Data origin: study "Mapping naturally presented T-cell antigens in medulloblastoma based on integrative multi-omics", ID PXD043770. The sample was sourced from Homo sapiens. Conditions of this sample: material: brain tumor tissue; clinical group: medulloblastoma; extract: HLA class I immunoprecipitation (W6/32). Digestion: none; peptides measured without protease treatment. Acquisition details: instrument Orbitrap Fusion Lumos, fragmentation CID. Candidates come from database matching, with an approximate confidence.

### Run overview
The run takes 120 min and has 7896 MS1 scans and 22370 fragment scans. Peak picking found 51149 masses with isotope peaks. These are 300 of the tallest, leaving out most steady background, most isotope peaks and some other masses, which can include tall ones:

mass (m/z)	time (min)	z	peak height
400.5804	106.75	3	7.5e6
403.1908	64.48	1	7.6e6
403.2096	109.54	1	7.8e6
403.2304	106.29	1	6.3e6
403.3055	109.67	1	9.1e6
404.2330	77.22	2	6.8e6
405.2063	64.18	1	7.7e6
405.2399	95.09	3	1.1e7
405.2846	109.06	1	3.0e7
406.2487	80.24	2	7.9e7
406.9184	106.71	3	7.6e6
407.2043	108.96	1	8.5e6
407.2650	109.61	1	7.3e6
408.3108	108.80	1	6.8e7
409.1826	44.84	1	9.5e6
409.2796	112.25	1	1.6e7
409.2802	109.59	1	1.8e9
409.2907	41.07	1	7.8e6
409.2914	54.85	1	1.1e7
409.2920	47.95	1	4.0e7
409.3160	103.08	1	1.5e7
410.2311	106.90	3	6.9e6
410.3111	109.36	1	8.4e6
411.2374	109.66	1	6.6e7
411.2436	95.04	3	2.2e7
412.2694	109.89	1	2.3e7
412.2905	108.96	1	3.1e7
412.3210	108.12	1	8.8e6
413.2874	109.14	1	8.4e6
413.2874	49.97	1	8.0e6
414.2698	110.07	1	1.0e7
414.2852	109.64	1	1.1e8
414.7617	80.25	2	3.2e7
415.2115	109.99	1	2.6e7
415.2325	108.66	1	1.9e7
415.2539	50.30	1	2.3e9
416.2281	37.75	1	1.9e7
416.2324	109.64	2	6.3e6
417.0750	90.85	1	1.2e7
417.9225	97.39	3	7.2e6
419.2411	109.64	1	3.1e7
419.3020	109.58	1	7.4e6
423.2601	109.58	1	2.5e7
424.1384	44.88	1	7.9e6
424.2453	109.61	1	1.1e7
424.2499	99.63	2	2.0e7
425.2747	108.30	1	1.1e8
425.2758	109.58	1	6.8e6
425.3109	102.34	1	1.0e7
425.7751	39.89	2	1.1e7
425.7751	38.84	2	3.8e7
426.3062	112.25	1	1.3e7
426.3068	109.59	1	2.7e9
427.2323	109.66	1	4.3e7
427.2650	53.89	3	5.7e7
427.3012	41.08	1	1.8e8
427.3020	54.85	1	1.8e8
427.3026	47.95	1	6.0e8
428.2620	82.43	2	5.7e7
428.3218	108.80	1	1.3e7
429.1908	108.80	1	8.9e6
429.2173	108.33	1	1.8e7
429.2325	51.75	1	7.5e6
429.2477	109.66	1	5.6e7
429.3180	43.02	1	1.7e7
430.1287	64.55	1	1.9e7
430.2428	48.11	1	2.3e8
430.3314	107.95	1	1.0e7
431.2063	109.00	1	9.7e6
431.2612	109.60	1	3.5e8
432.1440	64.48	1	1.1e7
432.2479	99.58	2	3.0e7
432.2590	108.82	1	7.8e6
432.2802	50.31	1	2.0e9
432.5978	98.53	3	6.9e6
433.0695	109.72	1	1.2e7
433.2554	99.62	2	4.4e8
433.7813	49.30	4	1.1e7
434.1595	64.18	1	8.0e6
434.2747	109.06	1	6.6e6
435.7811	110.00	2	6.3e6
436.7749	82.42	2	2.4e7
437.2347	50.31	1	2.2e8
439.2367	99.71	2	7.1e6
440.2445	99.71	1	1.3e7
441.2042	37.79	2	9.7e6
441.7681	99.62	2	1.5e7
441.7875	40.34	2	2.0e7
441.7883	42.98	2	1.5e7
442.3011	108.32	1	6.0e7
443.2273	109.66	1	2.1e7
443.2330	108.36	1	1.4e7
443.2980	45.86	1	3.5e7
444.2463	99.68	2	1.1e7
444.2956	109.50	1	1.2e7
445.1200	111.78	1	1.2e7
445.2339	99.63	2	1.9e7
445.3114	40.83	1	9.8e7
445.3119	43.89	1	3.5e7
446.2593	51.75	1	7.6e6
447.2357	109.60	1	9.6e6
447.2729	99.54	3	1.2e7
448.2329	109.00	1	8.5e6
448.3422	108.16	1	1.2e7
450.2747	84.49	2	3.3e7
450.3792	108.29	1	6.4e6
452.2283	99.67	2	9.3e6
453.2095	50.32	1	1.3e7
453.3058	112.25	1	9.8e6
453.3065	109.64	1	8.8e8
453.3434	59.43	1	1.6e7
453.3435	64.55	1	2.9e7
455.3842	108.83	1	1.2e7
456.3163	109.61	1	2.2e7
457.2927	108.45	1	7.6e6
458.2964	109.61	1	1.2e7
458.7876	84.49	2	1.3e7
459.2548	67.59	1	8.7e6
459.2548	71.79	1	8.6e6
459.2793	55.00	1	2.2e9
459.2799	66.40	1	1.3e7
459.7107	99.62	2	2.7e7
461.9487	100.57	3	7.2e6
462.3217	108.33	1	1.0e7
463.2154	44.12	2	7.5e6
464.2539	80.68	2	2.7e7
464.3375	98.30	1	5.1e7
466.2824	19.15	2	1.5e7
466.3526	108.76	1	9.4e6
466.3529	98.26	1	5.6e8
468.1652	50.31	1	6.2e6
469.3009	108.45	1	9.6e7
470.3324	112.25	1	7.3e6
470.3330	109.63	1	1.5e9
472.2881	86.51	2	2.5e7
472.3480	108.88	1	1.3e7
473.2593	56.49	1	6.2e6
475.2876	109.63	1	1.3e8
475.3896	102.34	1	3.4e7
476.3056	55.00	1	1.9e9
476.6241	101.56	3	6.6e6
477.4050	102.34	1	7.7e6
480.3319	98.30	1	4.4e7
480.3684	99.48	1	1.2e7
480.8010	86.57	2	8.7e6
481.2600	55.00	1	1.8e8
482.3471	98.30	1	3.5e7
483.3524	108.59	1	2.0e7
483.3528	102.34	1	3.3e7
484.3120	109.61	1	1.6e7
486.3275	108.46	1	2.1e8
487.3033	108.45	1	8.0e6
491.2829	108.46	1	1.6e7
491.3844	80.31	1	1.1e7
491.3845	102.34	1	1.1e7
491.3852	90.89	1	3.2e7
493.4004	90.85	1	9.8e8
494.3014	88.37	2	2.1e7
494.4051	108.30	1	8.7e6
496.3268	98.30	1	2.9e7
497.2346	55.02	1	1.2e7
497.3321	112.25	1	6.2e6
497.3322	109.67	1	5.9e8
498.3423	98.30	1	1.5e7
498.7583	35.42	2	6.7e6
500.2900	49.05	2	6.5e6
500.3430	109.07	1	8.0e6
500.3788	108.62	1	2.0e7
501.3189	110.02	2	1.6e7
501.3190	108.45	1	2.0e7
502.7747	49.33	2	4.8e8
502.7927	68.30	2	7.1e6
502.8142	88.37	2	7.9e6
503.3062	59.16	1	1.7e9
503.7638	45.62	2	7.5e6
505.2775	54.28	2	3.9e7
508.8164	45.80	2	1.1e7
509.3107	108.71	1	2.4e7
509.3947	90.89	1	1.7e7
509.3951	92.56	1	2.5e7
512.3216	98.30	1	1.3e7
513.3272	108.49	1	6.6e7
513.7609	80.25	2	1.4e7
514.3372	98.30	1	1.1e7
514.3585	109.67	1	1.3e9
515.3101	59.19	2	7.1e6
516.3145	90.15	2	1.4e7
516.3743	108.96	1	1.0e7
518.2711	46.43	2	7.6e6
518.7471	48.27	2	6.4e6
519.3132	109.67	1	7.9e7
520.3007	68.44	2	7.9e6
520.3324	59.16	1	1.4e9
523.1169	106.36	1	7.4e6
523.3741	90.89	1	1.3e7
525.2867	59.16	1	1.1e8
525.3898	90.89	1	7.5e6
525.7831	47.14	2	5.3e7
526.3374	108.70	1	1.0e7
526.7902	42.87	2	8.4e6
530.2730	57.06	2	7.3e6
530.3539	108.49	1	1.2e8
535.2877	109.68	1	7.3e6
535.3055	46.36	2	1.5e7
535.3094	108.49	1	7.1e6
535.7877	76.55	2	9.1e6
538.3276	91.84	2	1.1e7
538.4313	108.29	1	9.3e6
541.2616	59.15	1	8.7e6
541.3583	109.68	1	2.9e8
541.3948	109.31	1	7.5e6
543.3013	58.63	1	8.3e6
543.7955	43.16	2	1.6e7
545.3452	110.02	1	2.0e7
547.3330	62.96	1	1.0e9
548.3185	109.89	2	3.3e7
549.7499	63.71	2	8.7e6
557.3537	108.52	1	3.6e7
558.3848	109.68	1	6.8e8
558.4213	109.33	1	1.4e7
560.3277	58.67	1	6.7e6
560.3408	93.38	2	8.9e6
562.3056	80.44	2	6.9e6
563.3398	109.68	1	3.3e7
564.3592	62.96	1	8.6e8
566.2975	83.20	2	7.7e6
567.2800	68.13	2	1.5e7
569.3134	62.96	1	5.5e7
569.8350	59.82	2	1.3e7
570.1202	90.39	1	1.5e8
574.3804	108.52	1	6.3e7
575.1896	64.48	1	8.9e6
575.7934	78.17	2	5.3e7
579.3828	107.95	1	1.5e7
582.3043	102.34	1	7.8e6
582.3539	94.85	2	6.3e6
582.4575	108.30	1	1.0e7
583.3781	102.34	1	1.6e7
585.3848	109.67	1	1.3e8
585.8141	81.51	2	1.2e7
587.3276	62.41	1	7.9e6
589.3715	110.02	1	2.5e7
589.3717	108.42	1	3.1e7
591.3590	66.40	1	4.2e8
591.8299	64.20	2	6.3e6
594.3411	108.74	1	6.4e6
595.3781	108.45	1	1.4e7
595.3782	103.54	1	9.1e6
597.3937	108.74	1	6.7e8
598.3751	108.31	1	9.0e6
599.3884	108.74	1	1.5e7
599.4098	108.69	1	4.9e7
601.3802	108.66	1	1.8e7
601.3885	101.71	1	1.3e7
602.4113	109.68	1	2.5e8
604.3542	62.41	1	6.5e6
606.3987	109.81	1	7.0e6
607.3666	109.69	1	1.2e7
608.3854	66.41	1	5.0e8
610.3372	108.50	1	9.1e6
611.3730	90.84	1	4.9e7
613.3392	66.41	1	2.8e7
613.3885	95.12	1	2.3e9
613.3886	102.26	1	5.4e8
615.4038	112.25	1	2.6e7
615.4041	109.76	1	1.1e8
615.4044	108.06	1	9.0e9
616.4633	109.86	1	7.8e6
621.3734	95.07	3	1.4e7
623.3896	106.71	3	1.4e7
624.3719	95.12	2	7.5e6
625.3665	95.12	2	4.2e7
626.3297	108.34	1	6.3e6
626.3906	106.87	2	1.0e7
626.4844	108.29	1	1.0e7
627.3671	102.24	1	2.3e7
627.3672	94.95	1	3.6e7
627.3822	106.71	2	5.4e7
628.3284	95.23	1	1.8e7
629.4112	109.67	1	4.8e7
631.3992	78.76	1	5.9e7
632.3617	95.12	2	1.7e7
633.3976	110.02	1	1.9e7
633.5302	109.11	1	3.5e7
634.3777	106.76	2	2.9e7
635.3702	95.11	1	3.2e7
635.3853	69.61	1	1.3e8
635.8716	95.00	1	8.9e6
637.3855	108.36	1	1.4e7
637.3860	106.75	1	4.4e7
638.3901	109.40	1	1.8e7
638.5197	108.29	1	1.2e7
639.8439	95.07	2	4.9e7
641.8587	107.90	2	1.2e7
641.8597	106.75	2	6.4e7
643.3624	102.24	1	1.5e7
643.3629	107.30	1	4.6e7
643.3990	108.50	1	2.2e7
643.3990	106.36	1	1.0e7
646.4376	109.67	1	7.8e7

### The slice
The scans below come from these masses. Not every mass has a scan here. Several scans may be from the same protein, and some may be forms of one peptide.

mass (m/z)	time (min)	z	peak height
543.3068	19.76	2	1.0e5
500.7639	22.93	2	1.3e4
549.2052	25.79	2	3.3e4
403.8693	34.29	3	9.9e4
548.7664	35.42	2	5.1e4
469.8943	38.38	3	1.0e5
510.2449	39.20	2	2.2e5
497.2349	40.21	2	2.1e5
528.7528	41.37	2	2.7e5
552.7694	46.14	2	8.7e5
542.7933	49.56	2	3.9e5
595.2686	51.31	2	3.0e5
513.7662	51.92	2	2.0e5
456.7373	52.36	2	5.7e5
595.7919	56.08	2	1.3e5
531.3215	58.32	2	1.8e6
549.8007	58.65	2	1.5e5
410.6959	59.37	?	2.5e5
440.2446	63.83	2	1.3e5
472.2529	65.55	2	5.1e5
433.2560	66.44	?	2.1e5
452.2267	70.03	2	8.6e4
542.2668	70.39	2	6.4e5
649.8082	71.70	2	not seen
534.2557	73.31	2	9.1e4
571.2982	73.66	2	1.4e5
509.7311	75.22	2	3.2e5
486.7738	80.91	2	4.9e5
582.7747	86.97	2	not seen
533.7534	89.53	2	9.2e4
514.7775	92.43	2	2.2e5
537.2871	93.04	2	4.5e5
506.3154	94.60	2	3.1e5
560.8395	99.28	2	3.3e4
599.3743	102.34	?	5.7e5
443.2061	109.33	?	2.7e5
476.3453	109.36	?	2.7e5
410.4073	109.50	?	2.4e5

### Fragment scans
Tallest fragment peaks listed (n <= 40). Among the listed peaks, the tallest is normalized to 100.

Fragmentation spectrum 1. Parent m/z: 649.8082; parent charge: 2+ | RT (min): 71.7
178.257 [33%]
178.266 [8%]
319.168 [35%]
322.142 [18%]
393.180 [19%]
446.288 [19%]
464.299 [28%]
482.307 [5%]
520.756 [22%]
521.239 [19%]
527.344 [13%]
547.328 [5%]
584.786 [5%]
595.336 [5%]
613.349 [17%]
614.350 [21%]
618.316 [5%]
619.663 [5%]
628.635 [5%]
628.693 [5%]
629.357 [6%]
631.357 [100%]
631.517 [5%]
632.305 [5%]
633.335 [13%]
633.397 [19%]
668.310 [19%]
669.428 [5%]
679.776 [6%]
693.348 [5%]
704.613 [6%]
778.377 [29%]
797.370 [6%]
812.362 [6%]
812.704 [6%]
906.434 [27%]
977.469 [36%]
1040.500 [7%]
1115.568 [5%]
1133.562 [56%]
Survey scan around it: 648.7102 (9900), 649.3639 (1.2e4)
Peak annotations: {"1133.562": "b11", "977.469": "b9", "778.377": "b6", "906.434": "b8", "393.180": "y4", "521.239": "y6", "668.310": "y7", "322.142": "y3"}
Peptide candidates: {"YPEQLFGAAGVM(ox)": 0.90}
Protein: T-complex protein 1 subunit beta (CCT2, P78371)

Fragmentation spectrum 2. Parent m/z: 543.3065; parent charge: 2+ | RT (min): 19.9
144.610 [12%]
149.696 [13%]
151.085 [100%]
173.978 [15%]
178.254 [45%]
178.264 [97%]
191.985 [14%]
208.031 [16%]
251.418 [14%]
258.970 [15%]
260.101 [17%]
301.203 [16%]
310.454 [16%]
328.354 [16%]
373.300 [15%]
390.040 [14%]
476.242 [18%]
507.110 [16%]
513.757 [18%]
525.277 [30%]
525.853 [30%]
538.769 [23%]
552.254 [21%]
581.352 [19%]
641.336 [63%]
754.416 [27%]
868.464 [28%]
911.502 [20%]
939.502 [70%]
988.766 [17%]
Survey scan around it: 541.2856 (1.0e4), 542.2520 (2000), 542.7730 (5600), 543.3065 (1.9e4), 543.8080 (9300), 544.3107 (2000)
Peak annotations: no assignments
Peptide candidates: no reliable match

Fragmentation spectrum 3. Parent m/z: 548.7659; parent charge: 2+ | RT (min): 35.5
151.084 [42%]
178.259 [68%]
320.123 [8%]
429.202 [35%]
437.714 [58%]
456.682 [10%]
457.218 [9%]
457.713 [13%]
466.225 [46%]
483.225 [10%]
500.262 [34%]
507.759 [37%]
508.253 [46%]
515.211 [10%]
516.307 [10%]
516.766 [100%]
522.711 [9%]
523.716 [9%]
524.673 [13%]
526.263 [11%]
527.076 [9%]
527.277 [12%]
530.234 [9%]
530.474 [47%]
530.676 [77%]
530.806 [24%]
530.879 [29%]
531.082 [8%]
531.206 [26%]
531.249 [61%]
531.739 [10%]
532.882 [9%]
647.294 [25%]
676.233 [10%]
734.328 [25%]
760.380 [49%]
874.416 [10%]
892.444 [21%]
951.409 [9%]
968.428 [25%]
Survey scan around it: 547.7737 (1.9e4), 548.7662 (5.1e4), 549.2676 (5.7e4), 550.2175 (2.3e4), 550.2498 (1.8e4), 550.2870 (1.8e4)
Peak annotations: {"516.766": "p-CH4SO++", "437.714": "b7++", "760.380": "b6", "466.225": "b8++", "429.202": "b7-NH3++", "500.262": "b4", "734.328": "y6", "647.294": "b5", "968.428": "y8", "457.713": "b8-NH3++", "874.416": "b7", "951.409": "y8-NH3", "457.218": "b8-H2O++", "320.123": "y3-NH3"}
Peptide candidates: {"KYAHM(ox)INGF": 0.99}
Protein: Adenylosuccinate synthetase isozyme 2 (ADSS2, P30520)

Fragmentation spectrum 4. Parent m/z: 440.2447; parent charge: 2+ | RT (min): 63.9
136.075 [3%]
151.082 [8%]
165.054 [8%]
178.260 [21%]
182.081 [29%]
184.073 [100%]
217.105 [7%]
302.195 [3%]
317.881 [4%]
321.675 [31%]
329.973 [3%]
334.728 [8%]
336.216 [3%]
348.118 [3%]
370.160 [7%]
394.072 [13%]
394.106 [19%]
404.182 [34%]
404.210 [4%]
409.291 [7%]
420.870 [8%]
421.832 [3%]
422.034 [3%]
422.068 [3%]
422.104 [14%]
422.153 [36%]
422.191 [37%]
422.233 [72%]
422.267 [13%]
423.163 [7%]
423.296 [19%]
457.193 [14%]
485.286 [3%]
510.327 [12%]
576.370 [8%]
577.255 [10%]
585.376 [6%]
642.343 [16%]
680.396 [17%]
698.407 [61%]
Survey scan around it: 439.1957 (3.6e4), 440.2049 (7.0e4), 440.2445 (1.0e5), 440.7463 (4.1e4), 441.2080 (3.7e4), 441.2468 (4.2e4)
Peak annotations: {"698.407": "b7", "182.081": "y1", "423.296": "b4", "680.396": "b7-H2O", "457.193": "y4", "510.327": "b5", "370.160": "y3", "136.075": "imm Y"}
Peptide candidates: {"LPLVSSTY": 0.90}
Protein: Perilipin-2 (PLIN2, Q99541)

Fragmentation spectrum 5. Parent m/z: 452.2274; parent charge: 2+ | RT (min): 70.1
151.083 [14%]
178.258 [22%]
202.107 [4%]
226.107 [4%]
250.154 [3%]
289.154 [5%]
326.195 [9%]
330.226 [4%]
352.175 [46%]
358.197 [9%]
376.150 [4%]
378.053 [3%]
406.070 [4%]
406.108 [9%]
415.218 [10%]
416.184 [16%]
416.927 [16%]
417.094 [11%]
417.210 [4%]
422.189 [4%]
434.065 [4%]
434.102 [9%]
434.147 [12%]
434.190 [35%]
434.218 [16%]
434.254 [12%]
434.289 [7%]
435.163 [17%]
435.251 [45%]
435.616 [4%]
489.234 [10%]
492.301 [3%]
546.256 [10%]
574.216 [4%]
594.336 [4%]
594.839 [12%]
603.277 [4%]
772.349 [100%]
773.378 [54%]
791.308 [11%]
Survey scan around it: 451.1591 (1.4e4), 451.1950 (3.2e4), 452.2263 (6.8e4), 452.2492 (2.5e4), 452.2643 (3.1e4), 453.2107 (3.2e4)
Peak annotations: {"772.349": "b7", "489.234": "b4", "546.256": "b5", "415.218": "y4", "358.197": "y3", "376.150": "b3"}
Peptide candidates: {"YPDLGPEL": 0.95}
Protein: Zinc finger protein 710 (ZNF710, Q8N1W2)

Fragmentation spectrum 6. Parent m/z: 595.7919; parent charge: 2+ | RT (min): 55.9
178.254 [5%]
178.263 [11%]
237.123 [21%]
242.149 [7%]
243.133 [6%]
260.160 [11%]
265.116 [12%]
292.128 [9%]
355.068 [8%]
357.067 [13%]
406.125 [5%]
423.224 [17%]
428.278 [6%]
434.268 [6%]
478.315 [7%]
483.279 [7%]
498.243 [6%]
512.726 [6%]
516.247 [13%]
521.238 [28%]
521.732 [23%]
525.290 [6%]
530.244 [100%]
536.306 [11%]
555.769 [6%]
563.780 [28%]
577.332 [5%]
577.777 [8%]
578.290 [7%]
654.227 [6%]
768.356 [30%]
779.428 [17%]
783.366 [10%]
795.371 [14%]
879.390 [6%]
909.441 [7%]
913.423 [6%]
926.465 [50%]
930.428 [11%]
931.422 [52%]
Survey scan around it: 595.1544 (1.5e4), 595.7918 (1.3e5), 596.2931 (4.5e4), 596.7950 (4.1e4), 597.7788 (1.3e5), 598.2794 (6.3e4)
Peak annotations: {"530.244": "b8++", "931.422": "b7", "926.465": "y7", "768.356": "b6", "521.238": "b8-H2O++", "521.732": "b8-NH3++", "237.123": "a2", "779.428": "y6", "423.224": "y3", "265.116": "b2", "536.306": "y4", "260.160": "y2", "292.128": "internal YQ", "242.149": "y2-H2O", "909.441": "y7-NH3", "243.133": "y2-NH3"}
Peptide candidates: {"TYM(ox)KDLYQL": 0.99}
Protein: Rho GTPase-activating protein 18 (ARHGAP18, Q8N392)

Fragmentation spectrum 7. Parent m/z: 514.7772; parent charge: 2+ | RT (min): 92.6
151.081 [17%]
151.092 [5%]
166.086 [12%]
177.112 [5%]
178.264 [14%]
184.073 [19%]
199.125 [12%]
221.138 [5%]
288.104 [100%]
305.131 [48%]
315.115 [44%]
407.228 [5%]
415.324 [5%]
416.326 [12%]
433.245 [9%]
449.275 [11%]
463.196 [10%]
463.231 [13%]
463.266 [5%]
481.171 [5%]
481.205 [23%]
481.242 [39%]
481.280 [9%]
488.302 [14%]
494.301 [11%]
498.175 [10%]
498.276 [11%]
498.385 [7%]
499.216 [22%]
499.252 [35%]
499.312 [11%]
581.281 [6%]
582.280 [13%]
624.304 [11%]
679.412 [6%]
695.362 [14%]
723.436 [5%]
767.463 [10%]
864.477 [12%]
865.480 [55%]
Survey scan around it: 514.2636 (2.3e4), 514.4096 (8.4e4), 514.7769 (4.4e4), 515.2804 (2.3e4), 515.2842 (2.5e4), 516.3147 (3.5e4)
Peak annotations: {"865.480": "y8", "481.205": "b4", "166.086": "y1", "449.275": "y4", "463.196": "b4-H2O"}
Peptide candidates: {"YYPGVILGF": 0.80, "VSM(ox)FVLLGF": 0.15}
Different peptides fit this precursor.
Protein: Transmembrane protein 255A (TMEM255A, Q5JRV8), if the peptide is right

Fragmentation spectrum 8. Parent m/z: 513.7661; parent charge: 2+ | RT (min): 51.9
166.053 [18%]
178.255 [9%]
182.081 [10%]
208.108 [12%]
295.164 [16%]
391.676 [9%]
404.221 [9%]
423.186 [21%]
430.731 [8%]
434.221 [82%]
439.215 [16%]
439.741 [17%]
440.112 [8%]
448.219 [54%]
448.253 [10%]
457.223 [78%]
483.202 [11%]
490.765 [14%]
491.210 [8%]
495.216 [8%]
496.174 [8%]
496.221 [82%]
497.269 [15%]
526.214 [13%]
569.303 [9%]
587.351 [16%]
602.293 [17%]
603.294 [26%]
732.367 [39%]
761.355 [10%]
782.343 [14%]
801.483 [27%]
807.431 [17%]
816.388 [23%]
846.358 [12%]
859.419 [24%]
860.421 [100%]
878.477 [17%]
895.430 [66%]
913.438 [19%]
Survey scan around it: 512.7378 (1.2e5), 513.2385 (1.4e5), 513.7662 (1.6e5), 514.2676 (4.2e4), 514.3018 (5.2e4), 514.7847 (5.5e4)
Peak annotations: {"457.223": "y7++", "895.430": "b7", "448.219": "b7++", "732.367": "b6", "816.388": "y6", "913.438": "y7", "295.164": "y2", "439.215": "b7-H2O++", "782.343": "internal PSRDYY", "569.303": "b5"}
Peptide candidates: {"LPSRDYYL": 0.99}
Protein: Endothelin-converting enzyme 1 (ECE1, P42892) (or a close relative)

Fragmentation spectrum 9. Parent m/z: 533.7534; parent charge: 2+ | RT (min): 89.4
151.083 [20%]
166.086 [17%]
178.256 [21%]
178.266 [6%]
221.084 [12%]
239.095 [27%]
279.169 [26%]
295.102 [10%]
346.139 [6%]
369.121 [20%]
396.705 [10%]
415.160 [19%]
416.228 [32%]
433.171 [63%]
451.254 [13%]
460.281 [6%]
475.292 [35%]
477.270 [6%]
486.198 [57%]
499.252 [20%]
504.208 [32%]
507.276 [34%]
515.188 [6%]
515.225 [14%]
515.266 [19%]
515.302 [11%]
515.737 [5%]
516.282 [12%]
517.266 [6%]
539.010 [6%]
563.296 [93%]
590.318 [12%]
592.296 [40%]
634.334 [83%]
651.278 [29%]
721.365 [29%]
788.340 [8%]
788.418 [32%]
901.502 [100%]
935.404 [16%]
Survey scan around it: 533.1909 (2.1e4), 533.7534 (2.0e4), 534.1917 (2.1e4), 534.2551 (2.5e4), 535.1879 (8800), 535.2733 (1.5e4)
Peak annotations: {"563.296": "y4", "634.334": "y5", "433.171": "b4", "486.198": "b5-H2O", "504.208": "b5", "416.228": "y3", "651.278": "b6", "721.365": "y6", "279.169": "y2", "415.160": "b4-H2O", "935.404": "b8", "396.705": "y7++", "788.340": "b7", "346.139": "b3"}
Peptide candidates: {"(pyro)-QYASAFHFL": 0.99}
Protein: BBSome complex member BBS4 (BBS4, Q96RK4)
Further peaks fit a co-eluting peptide: VYLTDPVLF, charge 2, m/z 533.79; its peaks: y1 166.086, y4 475.292, b4 477.270, y5 590.318, b5 592.296, b7 788.418, b8 901.502

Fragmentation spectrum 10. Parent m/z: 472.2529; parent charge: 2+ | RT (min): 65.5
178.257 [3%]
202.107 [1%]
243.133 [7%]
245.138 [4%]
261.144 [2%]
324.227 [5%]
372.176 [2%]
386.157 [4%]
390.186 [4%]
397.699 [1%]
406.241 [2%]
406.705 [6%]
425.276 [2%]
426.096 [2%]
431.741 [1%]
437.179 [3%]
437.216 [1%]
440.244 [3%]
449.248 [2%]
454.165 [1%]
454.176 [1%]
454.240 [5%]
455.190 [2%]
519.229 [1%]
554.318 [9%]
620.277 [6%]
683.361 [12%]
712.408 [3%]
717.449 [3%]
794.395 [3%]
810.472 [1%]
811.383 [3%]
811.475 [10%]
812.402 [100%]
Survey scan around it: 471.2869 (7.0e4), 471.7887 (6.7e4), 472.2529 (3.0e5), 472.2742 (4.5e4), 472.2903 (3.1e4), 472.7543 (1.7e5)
Peak annotations: {"812.402": "b7", "683.361": "b6", "554.318": "b5", "243.133": "y2-H2O", "620.277": "y5", "324.227": "b3", "390.186": "y3", "794.395": "b7-H2O", "425.276": "b4", "261.144": "y2", "372.176": "y3-H2O", "519.229": "y4"}
Peptide candidates: {"LPLTEEEL": 0.99}
Protein: Perilipin-2 (PLIN2, Q99541)

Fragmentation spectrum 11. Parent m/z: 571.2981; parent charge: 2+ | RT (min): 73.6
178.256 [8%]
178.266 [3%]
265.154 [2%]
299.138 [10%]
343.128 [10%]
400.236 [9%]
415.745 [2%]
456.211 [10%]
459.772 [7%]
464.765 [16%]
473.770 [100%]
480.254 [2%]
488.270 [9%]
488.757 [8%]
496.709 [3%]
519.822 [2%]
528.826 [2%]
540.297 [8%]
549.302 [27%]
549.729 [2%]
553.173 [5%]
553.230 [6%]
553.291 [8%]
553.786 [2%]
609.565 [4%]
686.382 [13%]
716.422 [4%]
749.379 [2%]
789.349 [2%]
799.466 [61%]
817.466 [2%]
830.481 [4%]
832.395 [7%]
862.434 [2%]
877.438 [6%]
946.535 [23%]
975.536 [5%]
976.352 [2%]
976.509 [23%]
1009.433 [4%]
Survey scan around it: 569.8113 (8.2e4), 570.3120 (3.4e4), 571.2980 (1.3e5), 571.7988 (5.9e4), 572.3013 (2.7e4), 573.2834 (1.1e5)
Peak annotations: {"976.509": "b11", "877.438": "b10", "265.154": "y2", "749.379": "b8"}
Peptide candidates: {"VYAGGSLTGAVF": 0.90}
Protein: Aquaporin-11 (AQP11, Q8NBQ7)

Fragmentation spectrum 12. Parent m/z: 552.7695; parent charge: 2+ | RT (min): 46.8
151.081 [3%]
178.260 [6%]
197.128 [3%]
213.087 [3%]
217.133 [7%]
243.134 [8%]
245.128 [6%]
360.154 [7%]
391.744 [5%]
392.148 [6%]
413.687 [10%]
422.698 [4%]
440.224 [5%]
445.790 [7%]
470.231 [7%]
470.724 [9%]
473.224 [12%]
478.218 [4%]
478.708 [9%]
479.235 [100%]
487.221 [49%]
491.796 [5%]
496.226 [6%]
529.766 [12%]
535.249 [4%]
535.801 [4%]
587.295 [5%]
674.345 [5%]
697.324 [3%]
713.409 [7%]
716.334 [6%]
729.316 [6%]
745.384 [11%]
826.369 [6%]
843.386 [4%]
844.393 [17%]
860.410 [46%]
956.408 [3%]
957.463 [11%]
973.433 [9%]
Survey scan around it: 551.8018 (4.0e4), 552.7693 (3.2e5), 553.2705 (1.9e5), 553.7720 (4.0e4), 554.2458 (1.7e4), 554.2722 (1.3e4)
Peak annotations: {"479.235": "y8++", "487.221": "b8++", "860.410": "y7", "844.393": "b7", "957.463": "y8", "745.384": "y6", "470.724": "y8-NH3++", "478.708": "b8-NH3++", "973.433": "b8", "243.134": "y2-H2O", "470.231": "y8-H2O++", "360.154": "b3", "217.133": "a2", "245.128": "b2", "716.334": "b6", "674.345": "y5", "587.295": "b5", "440.224": "internal PDAR", "478.218": "b8-H2O++", "422.698": "b7++", "843.386": "y7-NH3", "213.087": "internal PD", "697.324": "internal PDAREQ", "956.408": "b8-NH3"}
Peptide candidates: {"FPDAREQEI": 0.99}
Protein: Non-POU domain-containing octamer-binding protein (NONO, Q15233)

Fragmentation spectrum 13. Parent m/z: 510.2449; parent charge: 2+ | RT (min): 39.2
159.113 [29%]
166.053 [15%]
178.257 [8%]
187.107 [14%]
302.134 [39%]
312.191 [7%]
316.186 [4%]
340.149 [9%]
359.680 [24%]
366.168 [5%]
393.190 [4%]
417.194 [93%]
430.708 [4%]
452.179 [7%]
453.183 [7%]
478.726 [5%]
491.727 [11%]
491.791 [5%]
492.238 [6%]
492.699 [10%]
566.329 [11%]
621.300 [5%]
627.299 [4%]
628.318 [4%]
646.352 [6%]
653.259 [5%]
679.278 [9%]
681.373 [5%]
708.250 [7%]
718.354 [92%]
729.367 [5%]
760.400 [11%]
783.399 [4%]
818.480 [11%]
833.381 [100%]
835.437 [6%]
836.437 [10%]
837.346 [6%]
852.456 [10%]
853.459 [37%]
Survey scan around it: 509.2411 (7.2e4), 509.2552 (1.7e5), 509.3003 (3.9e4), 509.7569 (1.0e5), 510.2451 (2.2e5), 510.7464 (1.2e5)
Peak annotations: {"833.381": "y7", "417.194": "y7++", "718.354": "y6", "302.134": "b3", "159.113": "a2", "359.680": "y6++", "166.053": "y1", "187.107": "b2", "621.300": "y5", "783.399": "b7", "393.190": "y3", "627.299": "b6"}
Peptide candidates: {"SVDPLDRAM(ox)": 0.99}
Protein: Gelsolin (GSN, P06396)

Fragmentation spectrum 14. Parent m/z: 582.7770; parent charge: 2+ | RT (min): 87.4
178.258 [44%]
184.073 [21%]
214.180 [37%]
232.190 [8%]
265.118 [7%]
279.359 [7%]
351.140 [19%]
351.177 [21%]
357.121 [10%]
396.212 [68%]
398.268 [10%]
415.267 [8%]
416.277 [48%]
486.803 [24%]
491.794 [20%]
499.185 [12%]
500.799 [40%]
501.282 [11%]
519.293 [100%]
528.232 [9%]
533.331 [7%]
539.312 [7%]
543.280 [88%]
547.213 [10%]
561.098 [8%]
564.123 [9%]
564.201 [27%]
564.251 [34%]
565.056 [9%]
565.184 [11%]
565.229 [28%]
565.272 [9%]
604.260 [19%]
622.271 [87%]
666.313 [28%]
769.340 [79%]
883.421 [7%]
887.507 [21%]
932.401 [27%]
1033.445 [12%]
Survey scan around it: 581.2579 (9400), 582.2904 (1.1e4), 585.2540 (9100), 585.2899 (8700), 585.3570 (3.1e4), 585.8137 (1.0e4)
Peak annotations: {"543.280": "y4", "622.271": "b5", "769.340": "b6", "396.212": "y3", "932.401": "b7", "604.260": "b5-H2O", "1033.445": "b8", "265.118": "b2"}
Peptide candidates: {"TYDEIFYTL": 0.99}
Protein: EH domain-containing protein 1 (EHD1, Q9H4M9)

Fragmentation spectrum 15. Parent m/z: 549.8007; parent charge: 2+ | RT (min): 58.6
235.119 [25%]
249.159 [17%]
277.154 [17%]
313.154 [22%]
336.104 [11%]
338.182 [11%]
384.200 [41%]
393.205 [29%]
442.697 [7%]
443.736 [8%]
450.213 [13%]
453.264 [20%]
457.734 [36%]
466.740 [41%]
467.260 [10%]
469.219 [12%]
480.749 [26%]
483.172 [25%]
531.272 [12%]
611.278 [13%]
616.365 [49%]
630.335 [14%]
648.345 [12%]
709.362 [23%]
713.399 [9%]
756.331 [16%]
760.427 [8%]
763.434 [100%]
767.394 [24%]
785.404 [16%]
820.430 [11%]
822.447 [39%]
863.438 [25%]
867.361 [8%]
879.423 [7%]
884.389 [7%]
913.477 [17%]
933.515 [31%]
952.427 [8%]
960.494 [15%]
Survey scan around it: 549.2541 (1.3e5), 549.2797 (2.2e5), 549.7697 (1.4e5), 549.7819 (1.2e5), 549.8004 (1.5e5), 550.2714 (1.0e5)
Peak annotations: {"822.447": "y7", "933.515": "b8", "709.362": "y6", "277.154": "b2", "249.159": "a2", "467.260": "b8++"}
Peptide candidates: {"IYINSRSVF": 0.90}
Protein: Calpain-5 (CAPN5, O15484)

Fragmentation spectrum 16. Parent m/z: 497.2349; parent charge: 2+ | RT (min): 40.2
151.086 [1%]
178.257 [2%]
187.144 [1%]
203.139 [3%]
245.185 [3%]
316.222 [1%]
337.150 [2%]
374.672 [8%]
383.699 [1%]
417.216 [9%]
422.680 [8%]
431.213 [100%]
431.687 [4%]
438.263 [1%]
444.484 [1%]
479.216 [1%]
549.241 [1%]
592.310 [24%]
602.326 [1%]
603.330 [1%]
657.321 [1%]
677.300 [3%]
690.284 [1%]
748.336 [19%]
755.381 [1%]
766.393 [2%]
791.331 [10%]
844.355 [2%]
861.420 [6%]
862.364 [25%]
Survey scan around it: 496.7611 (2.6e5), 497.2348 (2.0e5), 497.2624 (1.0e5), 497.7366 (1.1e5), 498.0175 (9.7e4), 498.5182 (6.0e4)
Peak annotations: {"862.364": "b8", "791.331": "b7", "422.680": "b8-H2O++", "431.687": "b8++", "203.139": "y2", "844.355": "b8-H2O", "337.150": "b3", "657.321": "y6", "690.284": "b6"}
Peptide candidates: {"(pyro)-QPQSHETAL": 0.99}
Protein: Poly [ADP-ribose] polymerase tankyrase-1 (TNKS, O95271)
Further peaks fit a co-eluting peptide: HPDQAQAIL, charge 2, m/z 496.76; its peaks: y2 245.185, y3 316.222, b5 549.241, b6 677.300, b7 748.336, b8 861.420

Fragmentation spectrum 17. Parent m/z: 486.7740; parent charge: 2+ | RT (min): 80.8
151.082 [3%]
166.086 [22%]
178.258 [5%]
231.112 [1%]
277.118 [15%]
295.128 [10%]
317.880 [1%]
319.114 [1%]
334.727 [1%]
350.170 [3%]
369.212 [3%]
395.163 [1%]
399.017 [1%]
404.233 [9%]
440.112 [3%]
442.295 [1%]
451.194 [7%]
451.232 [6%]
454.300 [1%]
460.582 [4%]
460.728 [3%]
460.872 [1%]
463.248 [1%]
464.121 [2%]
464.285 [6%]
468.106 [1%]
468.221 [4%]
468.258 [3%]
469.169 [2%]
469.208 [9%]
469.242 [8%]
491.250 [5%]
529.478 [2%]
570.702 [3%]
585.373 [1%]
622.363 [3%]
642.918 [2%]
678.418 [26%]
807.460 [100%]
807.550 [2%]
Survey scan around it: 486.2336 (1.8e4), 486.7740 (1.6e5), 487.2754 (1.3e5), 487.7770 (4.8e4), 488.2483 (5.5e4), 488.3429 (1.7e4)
Peak annotations: {"807.460": "b8", "678.418": "b7", "166.086": "y1", "277.118": "y2-H2O", "295.128": "y2", "464.285": "b5-H2O", "491.250": "y4", "369.212": "b4"}
Peptide candidates: {"IPASLPVEF": 0.99}
Protein: Filamin-C (FLNC, Q14315)

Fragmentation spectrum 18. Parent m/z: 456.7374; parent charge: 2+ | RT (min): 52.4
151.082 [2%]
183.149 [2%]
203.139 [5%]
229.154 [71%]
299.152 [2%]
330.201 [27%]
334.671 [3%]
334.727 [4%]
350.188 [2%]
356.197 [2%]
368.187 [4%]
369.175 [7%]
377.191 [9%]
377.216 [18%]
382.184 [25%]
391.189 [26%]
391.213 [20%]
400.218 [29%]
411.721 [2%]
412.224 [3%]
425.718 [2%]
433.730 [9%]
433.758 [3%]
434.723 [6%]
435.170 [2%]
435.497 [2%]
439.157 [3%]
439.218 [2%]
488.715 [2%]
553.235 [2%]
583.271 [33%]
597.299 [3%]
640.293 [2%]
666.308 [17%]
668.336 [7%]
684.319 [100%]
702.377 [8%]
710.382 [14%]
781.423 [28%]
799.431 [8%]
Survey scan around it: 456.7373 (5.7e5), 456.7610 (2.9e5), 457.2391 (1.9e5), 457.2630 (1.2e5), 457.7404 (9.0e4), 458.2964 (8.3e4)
Peak annotations: {"684.319": "b7", "229.154": "y2", "583.271": "b6", "330.201": "y3", "666.308": "b7-H2O", "183.149": "a2"}
Peptide candidates: {"LPEGGETPL": 0.65, "LPEGGETPI": 0.05, "anything else": 0.30}
I/L variants: identical fragment masses.
Protein: Gelsolin (GSN, P06396) (or a close relative), if the peptide is right

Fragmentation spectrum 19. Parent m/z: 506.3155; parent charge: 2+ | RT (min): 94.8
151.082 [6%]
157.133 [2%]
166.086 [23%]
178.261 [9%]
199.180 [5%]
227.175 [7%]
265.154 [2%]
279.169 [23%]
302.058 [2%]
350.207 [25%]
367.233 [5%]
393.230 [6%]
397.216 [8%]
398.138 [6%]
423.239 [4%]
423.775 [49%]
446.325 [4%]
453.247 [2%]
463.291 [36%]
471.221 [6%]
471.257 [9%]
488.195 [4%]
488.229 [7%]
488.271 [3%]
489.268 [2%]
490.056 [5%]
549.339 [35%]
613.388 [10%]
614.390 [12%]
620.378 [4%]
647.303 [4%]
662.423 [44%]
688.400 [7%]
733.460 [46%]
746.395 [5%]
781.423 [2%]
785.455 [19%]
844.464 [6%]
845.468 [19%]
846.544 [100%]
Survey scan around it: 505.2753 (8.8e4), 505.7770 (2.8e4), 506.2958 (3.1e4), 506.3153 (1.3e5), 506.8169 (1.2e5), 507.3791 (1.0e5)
Peak annotations: {"846.544": "b8", "733.460": "b7", "662.423": "b6", "463.291": "y4", "549.339": "b5", "350.207": "y3", "279.169": "y2", "166.086": "y1", "785.455": "y7", "227.175": "b2", "688.400": "y6", "199.180": "a2", "620.378": "internal PPQLAL"}
Peptide candidates: {"ILPPQLALF": 0.99}
Protein: Aryl hydrocarbon receptor (AHR, P35869)

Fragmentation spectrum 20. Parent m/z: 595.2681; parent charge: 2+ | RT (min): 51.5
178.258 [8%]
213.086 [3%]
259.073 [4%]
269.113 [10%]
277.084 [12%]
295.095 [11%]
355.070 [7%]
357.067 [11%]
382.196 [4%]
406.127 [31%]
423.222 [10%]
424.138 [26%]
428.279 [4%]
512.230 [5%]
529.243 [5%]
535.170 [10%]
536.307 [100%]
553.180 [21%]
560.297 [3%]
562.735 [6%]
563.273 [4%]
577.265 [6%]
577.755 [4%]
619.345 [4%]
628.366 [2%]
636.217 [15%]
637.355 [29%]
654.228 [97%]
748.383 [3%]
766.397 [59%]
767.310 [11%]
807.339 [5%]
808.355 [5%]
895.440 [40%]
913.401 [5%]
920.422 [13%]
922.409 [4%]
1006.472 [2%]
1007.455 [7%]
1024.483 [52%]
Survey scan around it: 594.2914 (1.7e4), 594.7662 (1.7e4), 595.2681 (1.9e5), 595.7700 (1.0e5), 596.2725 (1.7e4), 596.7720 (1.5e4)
Peak annotations: {"536.307": "b5", "654.228": "y5", "766.397": "b7", "1024.483": "b9", "895.440": "b8", "406.127": "y3-H2O", "637.355": "b6", "424.138": "y3", "553.180": "y4", "636.217": "y5-H2O", "277.084": "y2-H2O", "295.095": "y2", "767.310": "y6", "535.170": "y4-H2O", "423.222": "b4", "619.345": "b6-H2O", "748.383": "b7-H2O", "213.086": "internal PD", "1006.472": "b9-H2O"}
Peptide candidates: {"LPPDITEEEM(ox)": 0.95}
Protein: Non-POU domain-containing octamer-binding protein (NONO, Q15233)

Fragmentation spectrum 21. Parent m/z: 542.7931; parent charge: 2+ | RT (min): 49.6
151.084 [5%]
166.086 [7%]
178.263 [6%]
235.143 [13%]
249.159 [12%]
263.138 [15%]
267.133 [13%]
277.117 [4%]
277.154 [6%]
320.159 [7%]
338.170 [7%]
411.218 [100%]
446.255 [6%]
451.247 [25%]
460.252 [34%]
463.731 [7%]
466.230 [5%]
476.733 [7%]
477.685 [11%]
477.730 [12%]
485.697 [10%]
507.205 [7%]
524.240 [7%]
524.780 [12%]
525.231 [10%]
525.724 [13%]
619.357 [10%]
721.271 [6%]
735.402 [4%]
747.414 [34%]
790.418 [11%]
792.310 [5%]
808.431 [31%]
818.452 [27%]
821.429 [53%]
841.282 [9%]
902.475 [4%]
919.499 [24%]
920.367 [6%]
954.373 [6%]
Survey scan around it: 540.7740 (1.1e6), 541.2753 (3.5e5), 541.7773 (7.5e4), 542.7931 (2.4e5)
Peak annotations: {"747.414": "b6", "460.252": "b8++", "808.431": "y7", "818.452": "b7", "451.247": "b8-H2O++", "919.499": "b8", "267.133": "y2", "249.159": "a2", "790.418": "y7-H2O", "619.357": "b5", "338.170": "y3", "320.159": "y3-H2O", "166.086": "y1", "277.154": "b2", "466.230": "y4", "902.475": "b8-NH3"}
Peptide candidates: {"LYSRVQATF": 0.99}
Protein: F-box only protein 31 (FBXO31, Q5XUX0)

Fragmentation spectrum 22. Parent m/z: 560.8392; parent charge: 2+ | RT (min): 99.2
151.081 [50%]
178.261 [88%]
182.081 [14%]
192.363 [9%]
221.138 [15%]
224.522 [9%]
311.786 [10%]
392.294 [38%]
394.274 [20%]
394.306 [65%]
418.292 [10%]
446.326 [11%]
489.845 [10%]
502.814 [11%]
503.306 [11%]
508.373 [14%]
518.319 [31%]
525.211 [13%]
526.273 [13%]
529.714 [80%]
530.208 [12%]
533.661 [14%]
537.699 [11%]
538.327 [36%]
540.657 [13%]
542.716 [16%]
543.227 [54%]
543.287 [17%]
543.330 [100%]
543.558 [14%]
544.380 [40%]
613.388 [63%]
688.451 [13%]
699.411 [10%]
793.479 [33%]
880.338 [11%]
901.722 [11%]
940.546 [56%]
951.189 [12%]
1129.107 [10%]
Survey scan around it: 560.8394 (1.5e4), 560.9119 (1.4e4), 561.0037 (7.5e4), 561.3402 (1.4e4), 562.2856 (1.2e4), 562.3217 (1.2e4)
Peak annotations: no assignments
Peptide candidates: unidentified

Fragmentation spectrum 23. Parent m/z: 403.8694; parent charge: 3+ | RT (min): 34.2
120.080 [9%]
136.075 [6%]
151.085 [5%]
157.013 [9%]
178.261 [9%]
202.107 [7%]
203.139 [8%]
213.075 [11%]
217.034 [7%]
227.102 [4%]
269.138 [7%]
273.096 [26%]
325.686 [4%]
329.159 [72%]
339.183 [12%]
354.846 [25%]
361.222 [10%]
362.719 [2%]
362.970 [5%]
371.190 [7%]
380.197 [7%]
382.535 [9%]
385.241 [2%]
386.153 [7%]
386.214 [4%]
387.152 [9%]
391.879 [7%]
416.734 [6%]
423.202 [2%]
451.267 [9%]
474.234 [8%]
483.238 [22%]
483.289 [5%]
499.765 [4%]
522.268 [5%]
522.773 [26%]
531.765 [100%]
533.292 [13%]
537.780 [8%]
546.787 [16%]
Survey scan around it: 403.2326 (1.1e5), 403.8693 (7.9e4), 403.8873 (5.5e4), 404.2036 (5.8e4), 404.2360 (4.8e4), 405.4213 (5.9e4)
Peak annotations: {"531.765": "y9++", "522.773": "b9++", "354.846": "y9+++", "483.238": "y8++", "120.080": "imm F", "382.535": "p-CH4SO+++", "474.234": "y8-H2O++", "522.268": "y4", "325.686": "y5++", "499.765": "y9-CH4SO++", "423.202": "y3"}
Peptide candidates: {"FPEADKVRTM(ox)": 0.99}
Protein: Eukaryotic translation initiation factor 3 subunit C-like protein (EIF3CL, B5ME19) (or a close relative)

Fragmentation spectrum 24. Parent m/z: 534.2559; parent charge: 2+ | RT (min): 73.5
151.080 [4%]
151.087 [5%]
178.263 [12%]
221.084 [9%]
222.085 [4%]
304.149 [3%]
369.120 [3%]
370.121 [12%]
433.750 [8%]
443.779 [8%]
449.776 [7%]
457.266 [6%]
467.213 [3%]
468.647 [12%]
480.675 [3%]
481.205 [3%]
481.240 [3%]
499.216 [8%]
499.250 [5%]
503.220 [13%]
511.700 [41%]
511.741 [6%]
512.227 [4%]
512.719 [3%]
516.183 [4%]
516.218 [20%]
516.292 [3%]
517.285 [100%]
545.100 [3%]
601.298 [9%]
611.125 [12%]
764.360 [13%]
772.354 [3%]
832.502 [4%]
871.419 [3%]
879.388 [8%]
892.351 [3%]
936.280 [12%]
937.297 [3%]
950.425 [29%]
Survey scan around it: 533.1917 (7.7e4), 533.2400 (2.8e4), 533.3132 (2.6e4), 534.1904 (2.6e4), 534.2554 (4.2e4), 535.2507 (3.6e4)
Peak annotations: {"950.425": "b8", "764.360": "b6", "601.298": "b5", "879.388": "b7", "304.149": "y3", "467.213": "y4"}
Peptide candidates: {"FPDQLYDAV": 0.99}
Protein: Tumor protein p53-inducible protein 11 (TP53I11, O14683)

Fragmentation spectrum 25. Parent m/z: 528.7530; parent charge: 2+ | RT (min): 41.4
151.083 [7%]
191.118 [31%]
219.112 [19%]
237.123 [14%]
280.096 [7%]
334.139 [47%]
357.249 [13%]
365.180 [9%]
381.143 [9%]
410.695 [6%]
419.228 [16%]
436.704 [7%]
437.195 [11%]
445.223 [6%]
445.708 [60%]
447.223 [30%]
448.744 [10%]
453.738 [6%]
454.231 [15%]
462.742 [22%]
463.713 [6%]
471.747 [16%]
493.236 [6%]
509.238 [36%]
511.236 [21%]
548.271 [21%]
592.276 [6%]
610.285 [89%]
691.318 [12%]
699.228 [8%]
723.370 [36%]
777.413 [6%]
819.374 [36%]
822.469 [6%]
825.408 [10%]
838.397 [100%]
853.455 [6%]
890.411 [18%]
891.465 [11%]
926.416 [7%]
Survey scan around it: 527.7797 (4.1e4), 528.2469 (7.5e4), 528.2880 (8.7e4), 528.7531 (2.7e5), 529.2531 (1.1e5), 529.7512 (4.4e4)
Peak annotations: {"838.397": "y7", "610.285": "y5", "334.139": "b3", "509.238": "y4", "723.370": "y6", "191.118": "a2", "447.223": "b4", "548.271": "b5", "219.112": "b2", "419.228": "a4", "381.143": "y3", "280.096": "y2", "777.413": "b7", "410.695": "y7-H2O++", "592.276": "y5-H2O", "493.236": "y8++"}
Peptide candidates: {"AFDLTKTNM(ox)": 0.99}
Protein: N-alpha-acetyltransferase 40 (NAA40, Q86UY6)
Further peaks fit a co-eluting peptide: NPHNDIQAF, charge 2, m/z 528.25; its peaks: y2 237.123, y3 365.180, b6 691.318, b7 819.374, b8 890.411

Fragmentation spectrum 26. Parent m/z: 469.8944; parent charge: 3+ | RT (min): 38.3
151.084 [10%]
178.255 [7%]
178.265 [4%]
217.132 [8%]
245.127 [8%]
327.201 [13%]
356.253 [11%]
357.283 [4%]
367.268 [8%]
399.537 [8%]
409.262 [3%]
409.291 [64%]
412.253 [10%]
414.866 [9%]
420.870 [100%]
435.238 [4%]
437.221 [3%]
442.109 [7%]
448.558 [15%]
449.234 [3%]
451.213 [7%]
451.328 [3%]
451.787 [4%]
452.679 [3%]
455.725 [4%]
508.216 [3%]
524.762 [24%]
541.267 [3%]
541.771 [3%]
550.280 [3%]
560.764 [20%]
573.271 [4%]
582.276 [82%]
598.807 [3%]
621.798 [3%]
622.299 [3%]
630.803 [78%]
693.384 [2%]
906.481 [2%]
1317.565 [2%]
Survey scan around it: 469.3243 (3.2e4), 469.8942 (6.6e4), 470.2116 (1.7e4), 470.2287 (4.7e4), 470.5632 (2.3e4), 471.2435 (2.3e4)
Peak annotations: {"420.870": "y10+++", "582.276": "y9++", "630.803": "y10++", "524.762": "y8++", "448.558": "p-CH4SO+++", "217.132": "a2", "245.127": "b2", "573.271": "y9-H2O++", "435.238": "y3", "622.299": "y10-H2O++ 13C", "621.798": "y10-H2O++", "550.280": "y9-CH4SO++", "598.807": "y10-CH4SO++"}
Peptide candidates: {"FPDAREQEIRM(ox)": 0.90}
Protein: Non-POU domain-containing octamer-binding protein (NONO, Q15233)

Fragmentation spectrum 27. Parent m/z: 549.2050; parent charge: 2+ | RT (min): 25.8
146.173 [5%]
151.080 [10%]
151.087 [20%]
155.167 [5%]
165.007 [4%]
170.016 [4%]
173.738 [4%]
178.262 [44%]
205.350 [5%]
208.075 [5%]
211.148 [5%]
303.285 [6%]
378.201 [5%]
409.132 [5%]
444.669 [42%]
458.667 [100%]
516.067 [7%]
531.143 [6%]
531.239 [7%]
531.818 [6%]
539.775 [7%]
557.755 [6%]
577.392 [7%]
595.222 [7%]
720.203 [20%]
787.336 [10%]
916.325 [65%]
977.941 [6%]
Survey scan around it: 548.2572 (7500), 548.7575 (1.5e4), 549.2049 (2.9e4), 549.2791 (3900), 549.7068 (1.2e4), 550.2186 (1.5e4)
Peak annotations: no assignments
Peptide candidates: no confident match

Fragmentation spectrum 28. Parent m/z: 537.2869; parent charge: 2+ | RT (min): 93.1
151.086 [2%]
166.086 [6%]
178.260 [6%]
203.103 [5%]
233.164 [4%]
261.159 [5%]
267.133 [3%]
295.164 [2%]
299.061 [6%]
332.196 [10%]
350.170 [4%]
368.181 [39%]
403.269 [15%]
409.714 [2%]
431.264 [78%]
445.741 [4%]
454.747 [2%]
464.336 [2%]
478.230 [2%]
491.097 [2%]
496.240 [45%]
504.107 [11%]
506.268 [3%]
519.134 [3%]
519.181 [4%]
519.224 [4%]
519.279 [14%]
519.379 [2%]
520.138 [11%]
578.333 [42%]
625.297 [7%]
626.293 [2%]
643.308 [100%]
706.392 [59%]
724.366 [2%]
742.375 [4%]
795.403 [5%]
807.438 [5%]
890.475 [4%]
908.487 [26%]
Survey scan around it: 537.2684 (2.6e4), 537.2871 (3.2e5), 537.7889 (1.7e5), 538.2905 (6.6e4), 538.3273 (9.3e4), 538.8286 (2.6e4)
Peak annotations: {"643.308": "y5", "431.264": "b4", "706.392": "b6", "496.240": "y4", "578.333": "b5", "368.181": "y3", "908.487": "b8", "403.269": "a4", "332.196": "b3", "625.297": "y5-H2O", "166.086": "y1", "795.403": "y7-H2O", "203.103": "internal TT", "807.438": "b7", "261.159": "b2", "742.375": "y6", "233.164": "a2", "350.170": "y3-H2O", "890.475": "b8-H2O", "267.133": "y2", "478.230": "y4-H2O", "724.366": "y6-H2O"}
Peptide candidates: {"LFAVFQTTF": 0.99}
Protein: Oncostatin-M-specific receptor subunit beta (OSMR, Q99650)

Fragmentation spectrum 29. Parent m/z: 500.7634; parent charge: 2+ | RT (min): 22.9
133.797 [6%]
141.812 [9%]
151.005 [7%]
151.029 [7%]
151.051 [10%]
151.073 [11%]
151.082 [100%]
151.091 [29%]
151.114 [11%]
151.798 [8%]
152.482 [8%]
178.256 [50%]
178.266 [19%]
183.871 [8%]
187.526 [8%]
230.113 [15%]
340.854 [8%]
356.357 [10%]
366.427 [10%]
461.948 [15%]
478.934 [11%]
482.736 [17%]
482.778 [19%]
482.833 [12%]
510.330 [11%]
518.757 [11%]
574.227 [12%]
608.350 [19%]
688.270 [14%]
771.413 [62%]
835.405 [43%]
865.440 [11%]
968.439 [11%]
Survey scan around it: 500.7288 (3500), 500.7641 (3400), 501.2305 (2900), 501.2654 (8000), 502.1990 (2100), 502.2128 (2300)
Peak annotations: no assignments
Peptide candidates: no peptide assigned

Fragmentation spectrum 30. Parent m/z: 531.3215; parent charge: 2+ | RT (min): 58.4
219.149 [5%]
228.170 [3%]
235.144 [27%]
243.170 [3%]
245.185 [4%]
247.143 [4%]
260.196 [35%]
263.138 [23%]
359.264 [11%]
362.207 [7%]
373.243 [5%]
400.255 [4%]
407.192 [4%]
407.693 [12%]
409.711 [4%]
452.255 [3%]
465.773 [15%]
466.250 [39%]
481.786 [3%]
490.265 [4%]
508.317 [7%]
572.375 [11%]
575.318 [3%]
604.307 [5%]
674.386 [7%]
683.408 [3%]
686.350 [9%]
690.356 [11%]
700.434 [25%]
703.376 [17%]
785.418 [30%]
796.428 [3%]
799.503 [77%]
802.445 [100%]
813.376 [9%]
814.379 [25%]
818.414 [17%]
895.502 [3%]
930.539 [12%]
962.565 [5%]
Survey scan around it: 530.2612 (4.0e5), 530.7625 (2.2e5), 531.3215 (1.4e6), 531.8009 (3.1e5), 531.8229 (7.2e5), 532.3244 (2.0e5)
Peak annotations: {"802.445": "b7", "799.503": "y7", "260.196": "y2", "785.418": "b7-NH3", "235.144": "a2", "700.434": "y6", "263.138": "b2", "703.376": "b6", "465.773": "b8++", "930.539": "b8", "572.375": "y5", "359.264": "y3", "686.350": "b6-NH3", "362.207": "b3", "962.565": "y8", "604.307": "b5", "490.265": "b4", "400.255": "y7++", "243.170": "y2-NH3", "228.170": "internal VK", "683.408": "y6-NH3", "481.786": "y8++"}
Peptide candidates: {"VYVQNVVKL": 0.99}
Protein: AP-3 complex subunit delta-1 (AP3D1, O14617)

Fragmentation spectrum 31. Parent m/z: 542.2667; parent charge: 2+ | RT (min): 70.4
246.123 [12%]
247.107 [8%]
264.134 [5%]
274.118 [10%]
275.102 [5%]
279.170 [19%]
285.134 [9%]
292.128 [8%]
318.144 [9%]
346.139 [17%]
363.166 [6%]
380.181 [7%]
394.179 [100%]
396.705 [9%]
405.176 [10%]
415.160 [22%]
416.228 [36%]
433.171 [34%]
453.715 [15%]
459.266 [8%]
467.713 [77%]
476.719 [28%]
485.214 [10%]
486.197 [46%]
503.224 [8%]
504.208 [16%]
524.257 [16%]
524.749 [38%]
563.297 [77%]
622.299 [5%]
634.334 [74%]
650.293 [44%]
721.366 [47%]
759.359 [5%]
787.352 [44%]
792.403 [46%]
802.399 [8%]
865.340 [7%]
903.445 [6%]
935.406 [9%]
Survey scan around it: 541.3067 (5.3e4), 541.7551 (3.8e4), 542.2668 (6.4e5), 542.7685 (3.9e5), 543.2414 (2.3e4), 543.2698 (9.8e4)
Relative to scan 9, this peptide measures about 17.03 Da heavier. The peaks in common include scan 9's y2, y3, y4, y5, y6 and y7++. Shifted by that mass: scan 9's b3 to 363.166.
Peak annotations: {"394.179": "b7-H2O++", "563.297": "y4", "467.713": "b8-H2O++", "634.334": "y5", "721.366": "y6", "792.403": "y7", "787.352": "b7-H2O", "650.293": "b6-H2O", "416.228": "y3", "433.171": "b4-NH3", "476.719": "b8++", "279.170": "y2", "346.139": "b3-NH3", "504.208": "b5-NH3", "274.118": "b2-H2O", "935.406": "b8-NH3", "285.134": "internal FH", "396.705": "y7++", "292.128": "b2", "503.224": "b5-H2O", "363.166": "b3", "275.102": "b2-NH3", "264.134": "a2"}
Peptide candidates: {"QYASAFHFL": 0.99}
Protein: BBSome complex member BBS4 (BBS4, Q96RK4)

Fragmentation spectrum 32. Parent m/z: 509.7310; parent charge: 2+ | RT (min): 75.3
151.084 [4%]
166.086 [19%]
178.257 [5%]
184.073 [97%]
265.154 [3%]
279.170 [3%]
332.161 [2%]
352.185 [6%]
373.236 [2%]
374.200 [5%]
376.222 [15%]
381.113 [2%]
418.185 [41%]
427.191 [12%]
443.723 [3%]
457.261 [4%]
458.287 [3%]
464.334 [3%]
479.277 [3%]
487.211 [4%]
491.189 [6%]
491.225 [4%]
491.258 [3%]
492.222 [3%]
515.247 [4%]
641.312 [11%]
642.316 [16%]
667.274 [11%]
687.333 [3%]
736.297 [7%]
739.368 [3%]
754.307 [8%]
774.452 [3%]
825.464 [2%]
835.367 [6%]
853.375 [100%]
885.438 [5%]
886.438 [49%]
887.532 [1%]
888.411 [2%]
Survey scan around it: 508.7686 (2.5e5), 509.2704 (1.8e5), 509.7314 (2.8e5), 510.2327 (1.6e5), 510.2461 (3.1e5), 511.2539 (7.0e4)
Peak annotations: {"853.375": "b8", "166.086": "y1", "667.274": "b6", "754.307": "b7", "736.297": "b7-H2O", "835.367": "b8-H2O", "352.185": "y3", "515.247": "y4", "265.154": "y2"}
Peptide candidates: {"M(ox)AGDIYSVF": 0.99}
Protein: Perilipin-2 (PLIN2, Q99541)

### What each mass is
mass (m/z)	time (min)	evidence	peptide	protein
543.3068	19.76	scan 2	unlabelled	-
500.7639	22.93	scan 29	unlabelled	-
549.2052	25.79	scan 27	unlabelled	-
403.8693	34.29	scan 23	FPEADKVRTM(ox)	EIF3CL (or a close relative)
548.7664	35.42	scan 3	KYAHM(ox)INGF	ADSS2
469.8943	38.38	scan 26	FPDAREQEIRM(ox)	NONO
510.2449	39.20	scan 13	SVDPLDRAM(ox)	GSN
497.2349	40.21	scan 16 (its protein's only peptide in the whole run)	(pyro)-QPQSHETAL	TNKS (rests on one peptide)
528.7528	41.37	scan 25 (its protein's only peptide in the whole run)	AFDLTKTNM(ox)	NAA40 (rests on one peptide)
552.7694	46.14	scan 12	FPDAREQEI	NONO
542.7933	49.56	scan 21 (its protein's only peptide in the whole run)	LYSRVQATF	FBXO31 (rests on one peptide)
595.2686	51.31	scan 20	LPPDITEEEM(ox)	NONO
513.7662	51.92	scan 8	LPSRDYYL	ECE1 (or a close relative)
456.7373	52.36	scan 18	LPEGGETPL (uncertain)	GSN (or a close relative), if the peptide is right
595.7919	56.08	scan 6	TYM(ox)KDLYQL	ARHGAP18
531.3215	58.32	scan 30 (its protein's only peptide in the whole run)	VYVQNVVKL	AP3D1 (rests on one peptide)
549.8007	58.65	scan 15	IYINSRSVF	CAPN5
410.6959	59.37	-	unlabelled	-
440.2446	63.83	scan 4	LPLVSSTY	PLIN2
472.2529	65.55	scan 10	LPLTEEEL	PLIN2
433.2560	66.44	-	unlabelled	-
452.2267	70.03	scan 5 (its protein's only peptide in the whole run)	YPDLGPEL	ZNF710 (rests on one peptide)
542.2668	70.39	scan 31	QYASAFHFL	BBS4
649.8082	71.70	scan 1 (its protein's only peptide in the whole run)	YPEQLFGAAGVM(ox)	CCT2 (rests on one peptide)
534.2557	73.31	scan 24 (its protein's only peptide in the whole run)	FPDQLYDAV	TP53I11 (rests on one peptide)
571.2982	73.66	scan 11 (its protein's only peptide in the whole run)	VYAGGSLTGAVF	AQP11 (rests on one peptide)
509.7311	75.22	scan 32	M(ox)AGDIYSVF	PLIN2
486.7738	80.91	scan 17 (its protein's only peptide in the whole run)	IPASLPVEF	FLNC (rests on one peptide)
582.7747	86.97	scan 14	TYDEIFYTL	EHD1
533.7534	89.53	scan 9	(pyro)-QYASAFHFL	BBS4
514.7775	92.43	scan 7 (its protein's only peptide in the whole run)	YYPGVILGF (uncertain)	TMEM255A, if the peptide is right (rests on one peptide)
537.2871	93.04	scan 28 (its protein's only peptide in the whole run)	LFAVFQTTF	OSMR (rests on one peptide)
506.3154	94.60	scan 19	ILPPQLALF	AHR
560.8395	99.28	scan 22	unlabelled	-
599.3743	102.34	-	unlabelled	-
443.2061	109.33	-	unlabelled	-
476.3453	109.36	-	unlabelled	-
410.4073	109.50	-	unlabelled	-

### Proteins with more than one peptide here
- Scans 4, 10 and 32: 3 peptides of Perilipin-2 (PLIN2, Q99541). These scans cover residues 19-26, 191-198 and 349-357 of its 437 residues.
- Scans 12, 20 and 26: 3 peptides of Non-POU domain-containing octamer-binding protein (NONO, Q15233). These scans cover residues 81-90 and 374-384 of its 471 residues.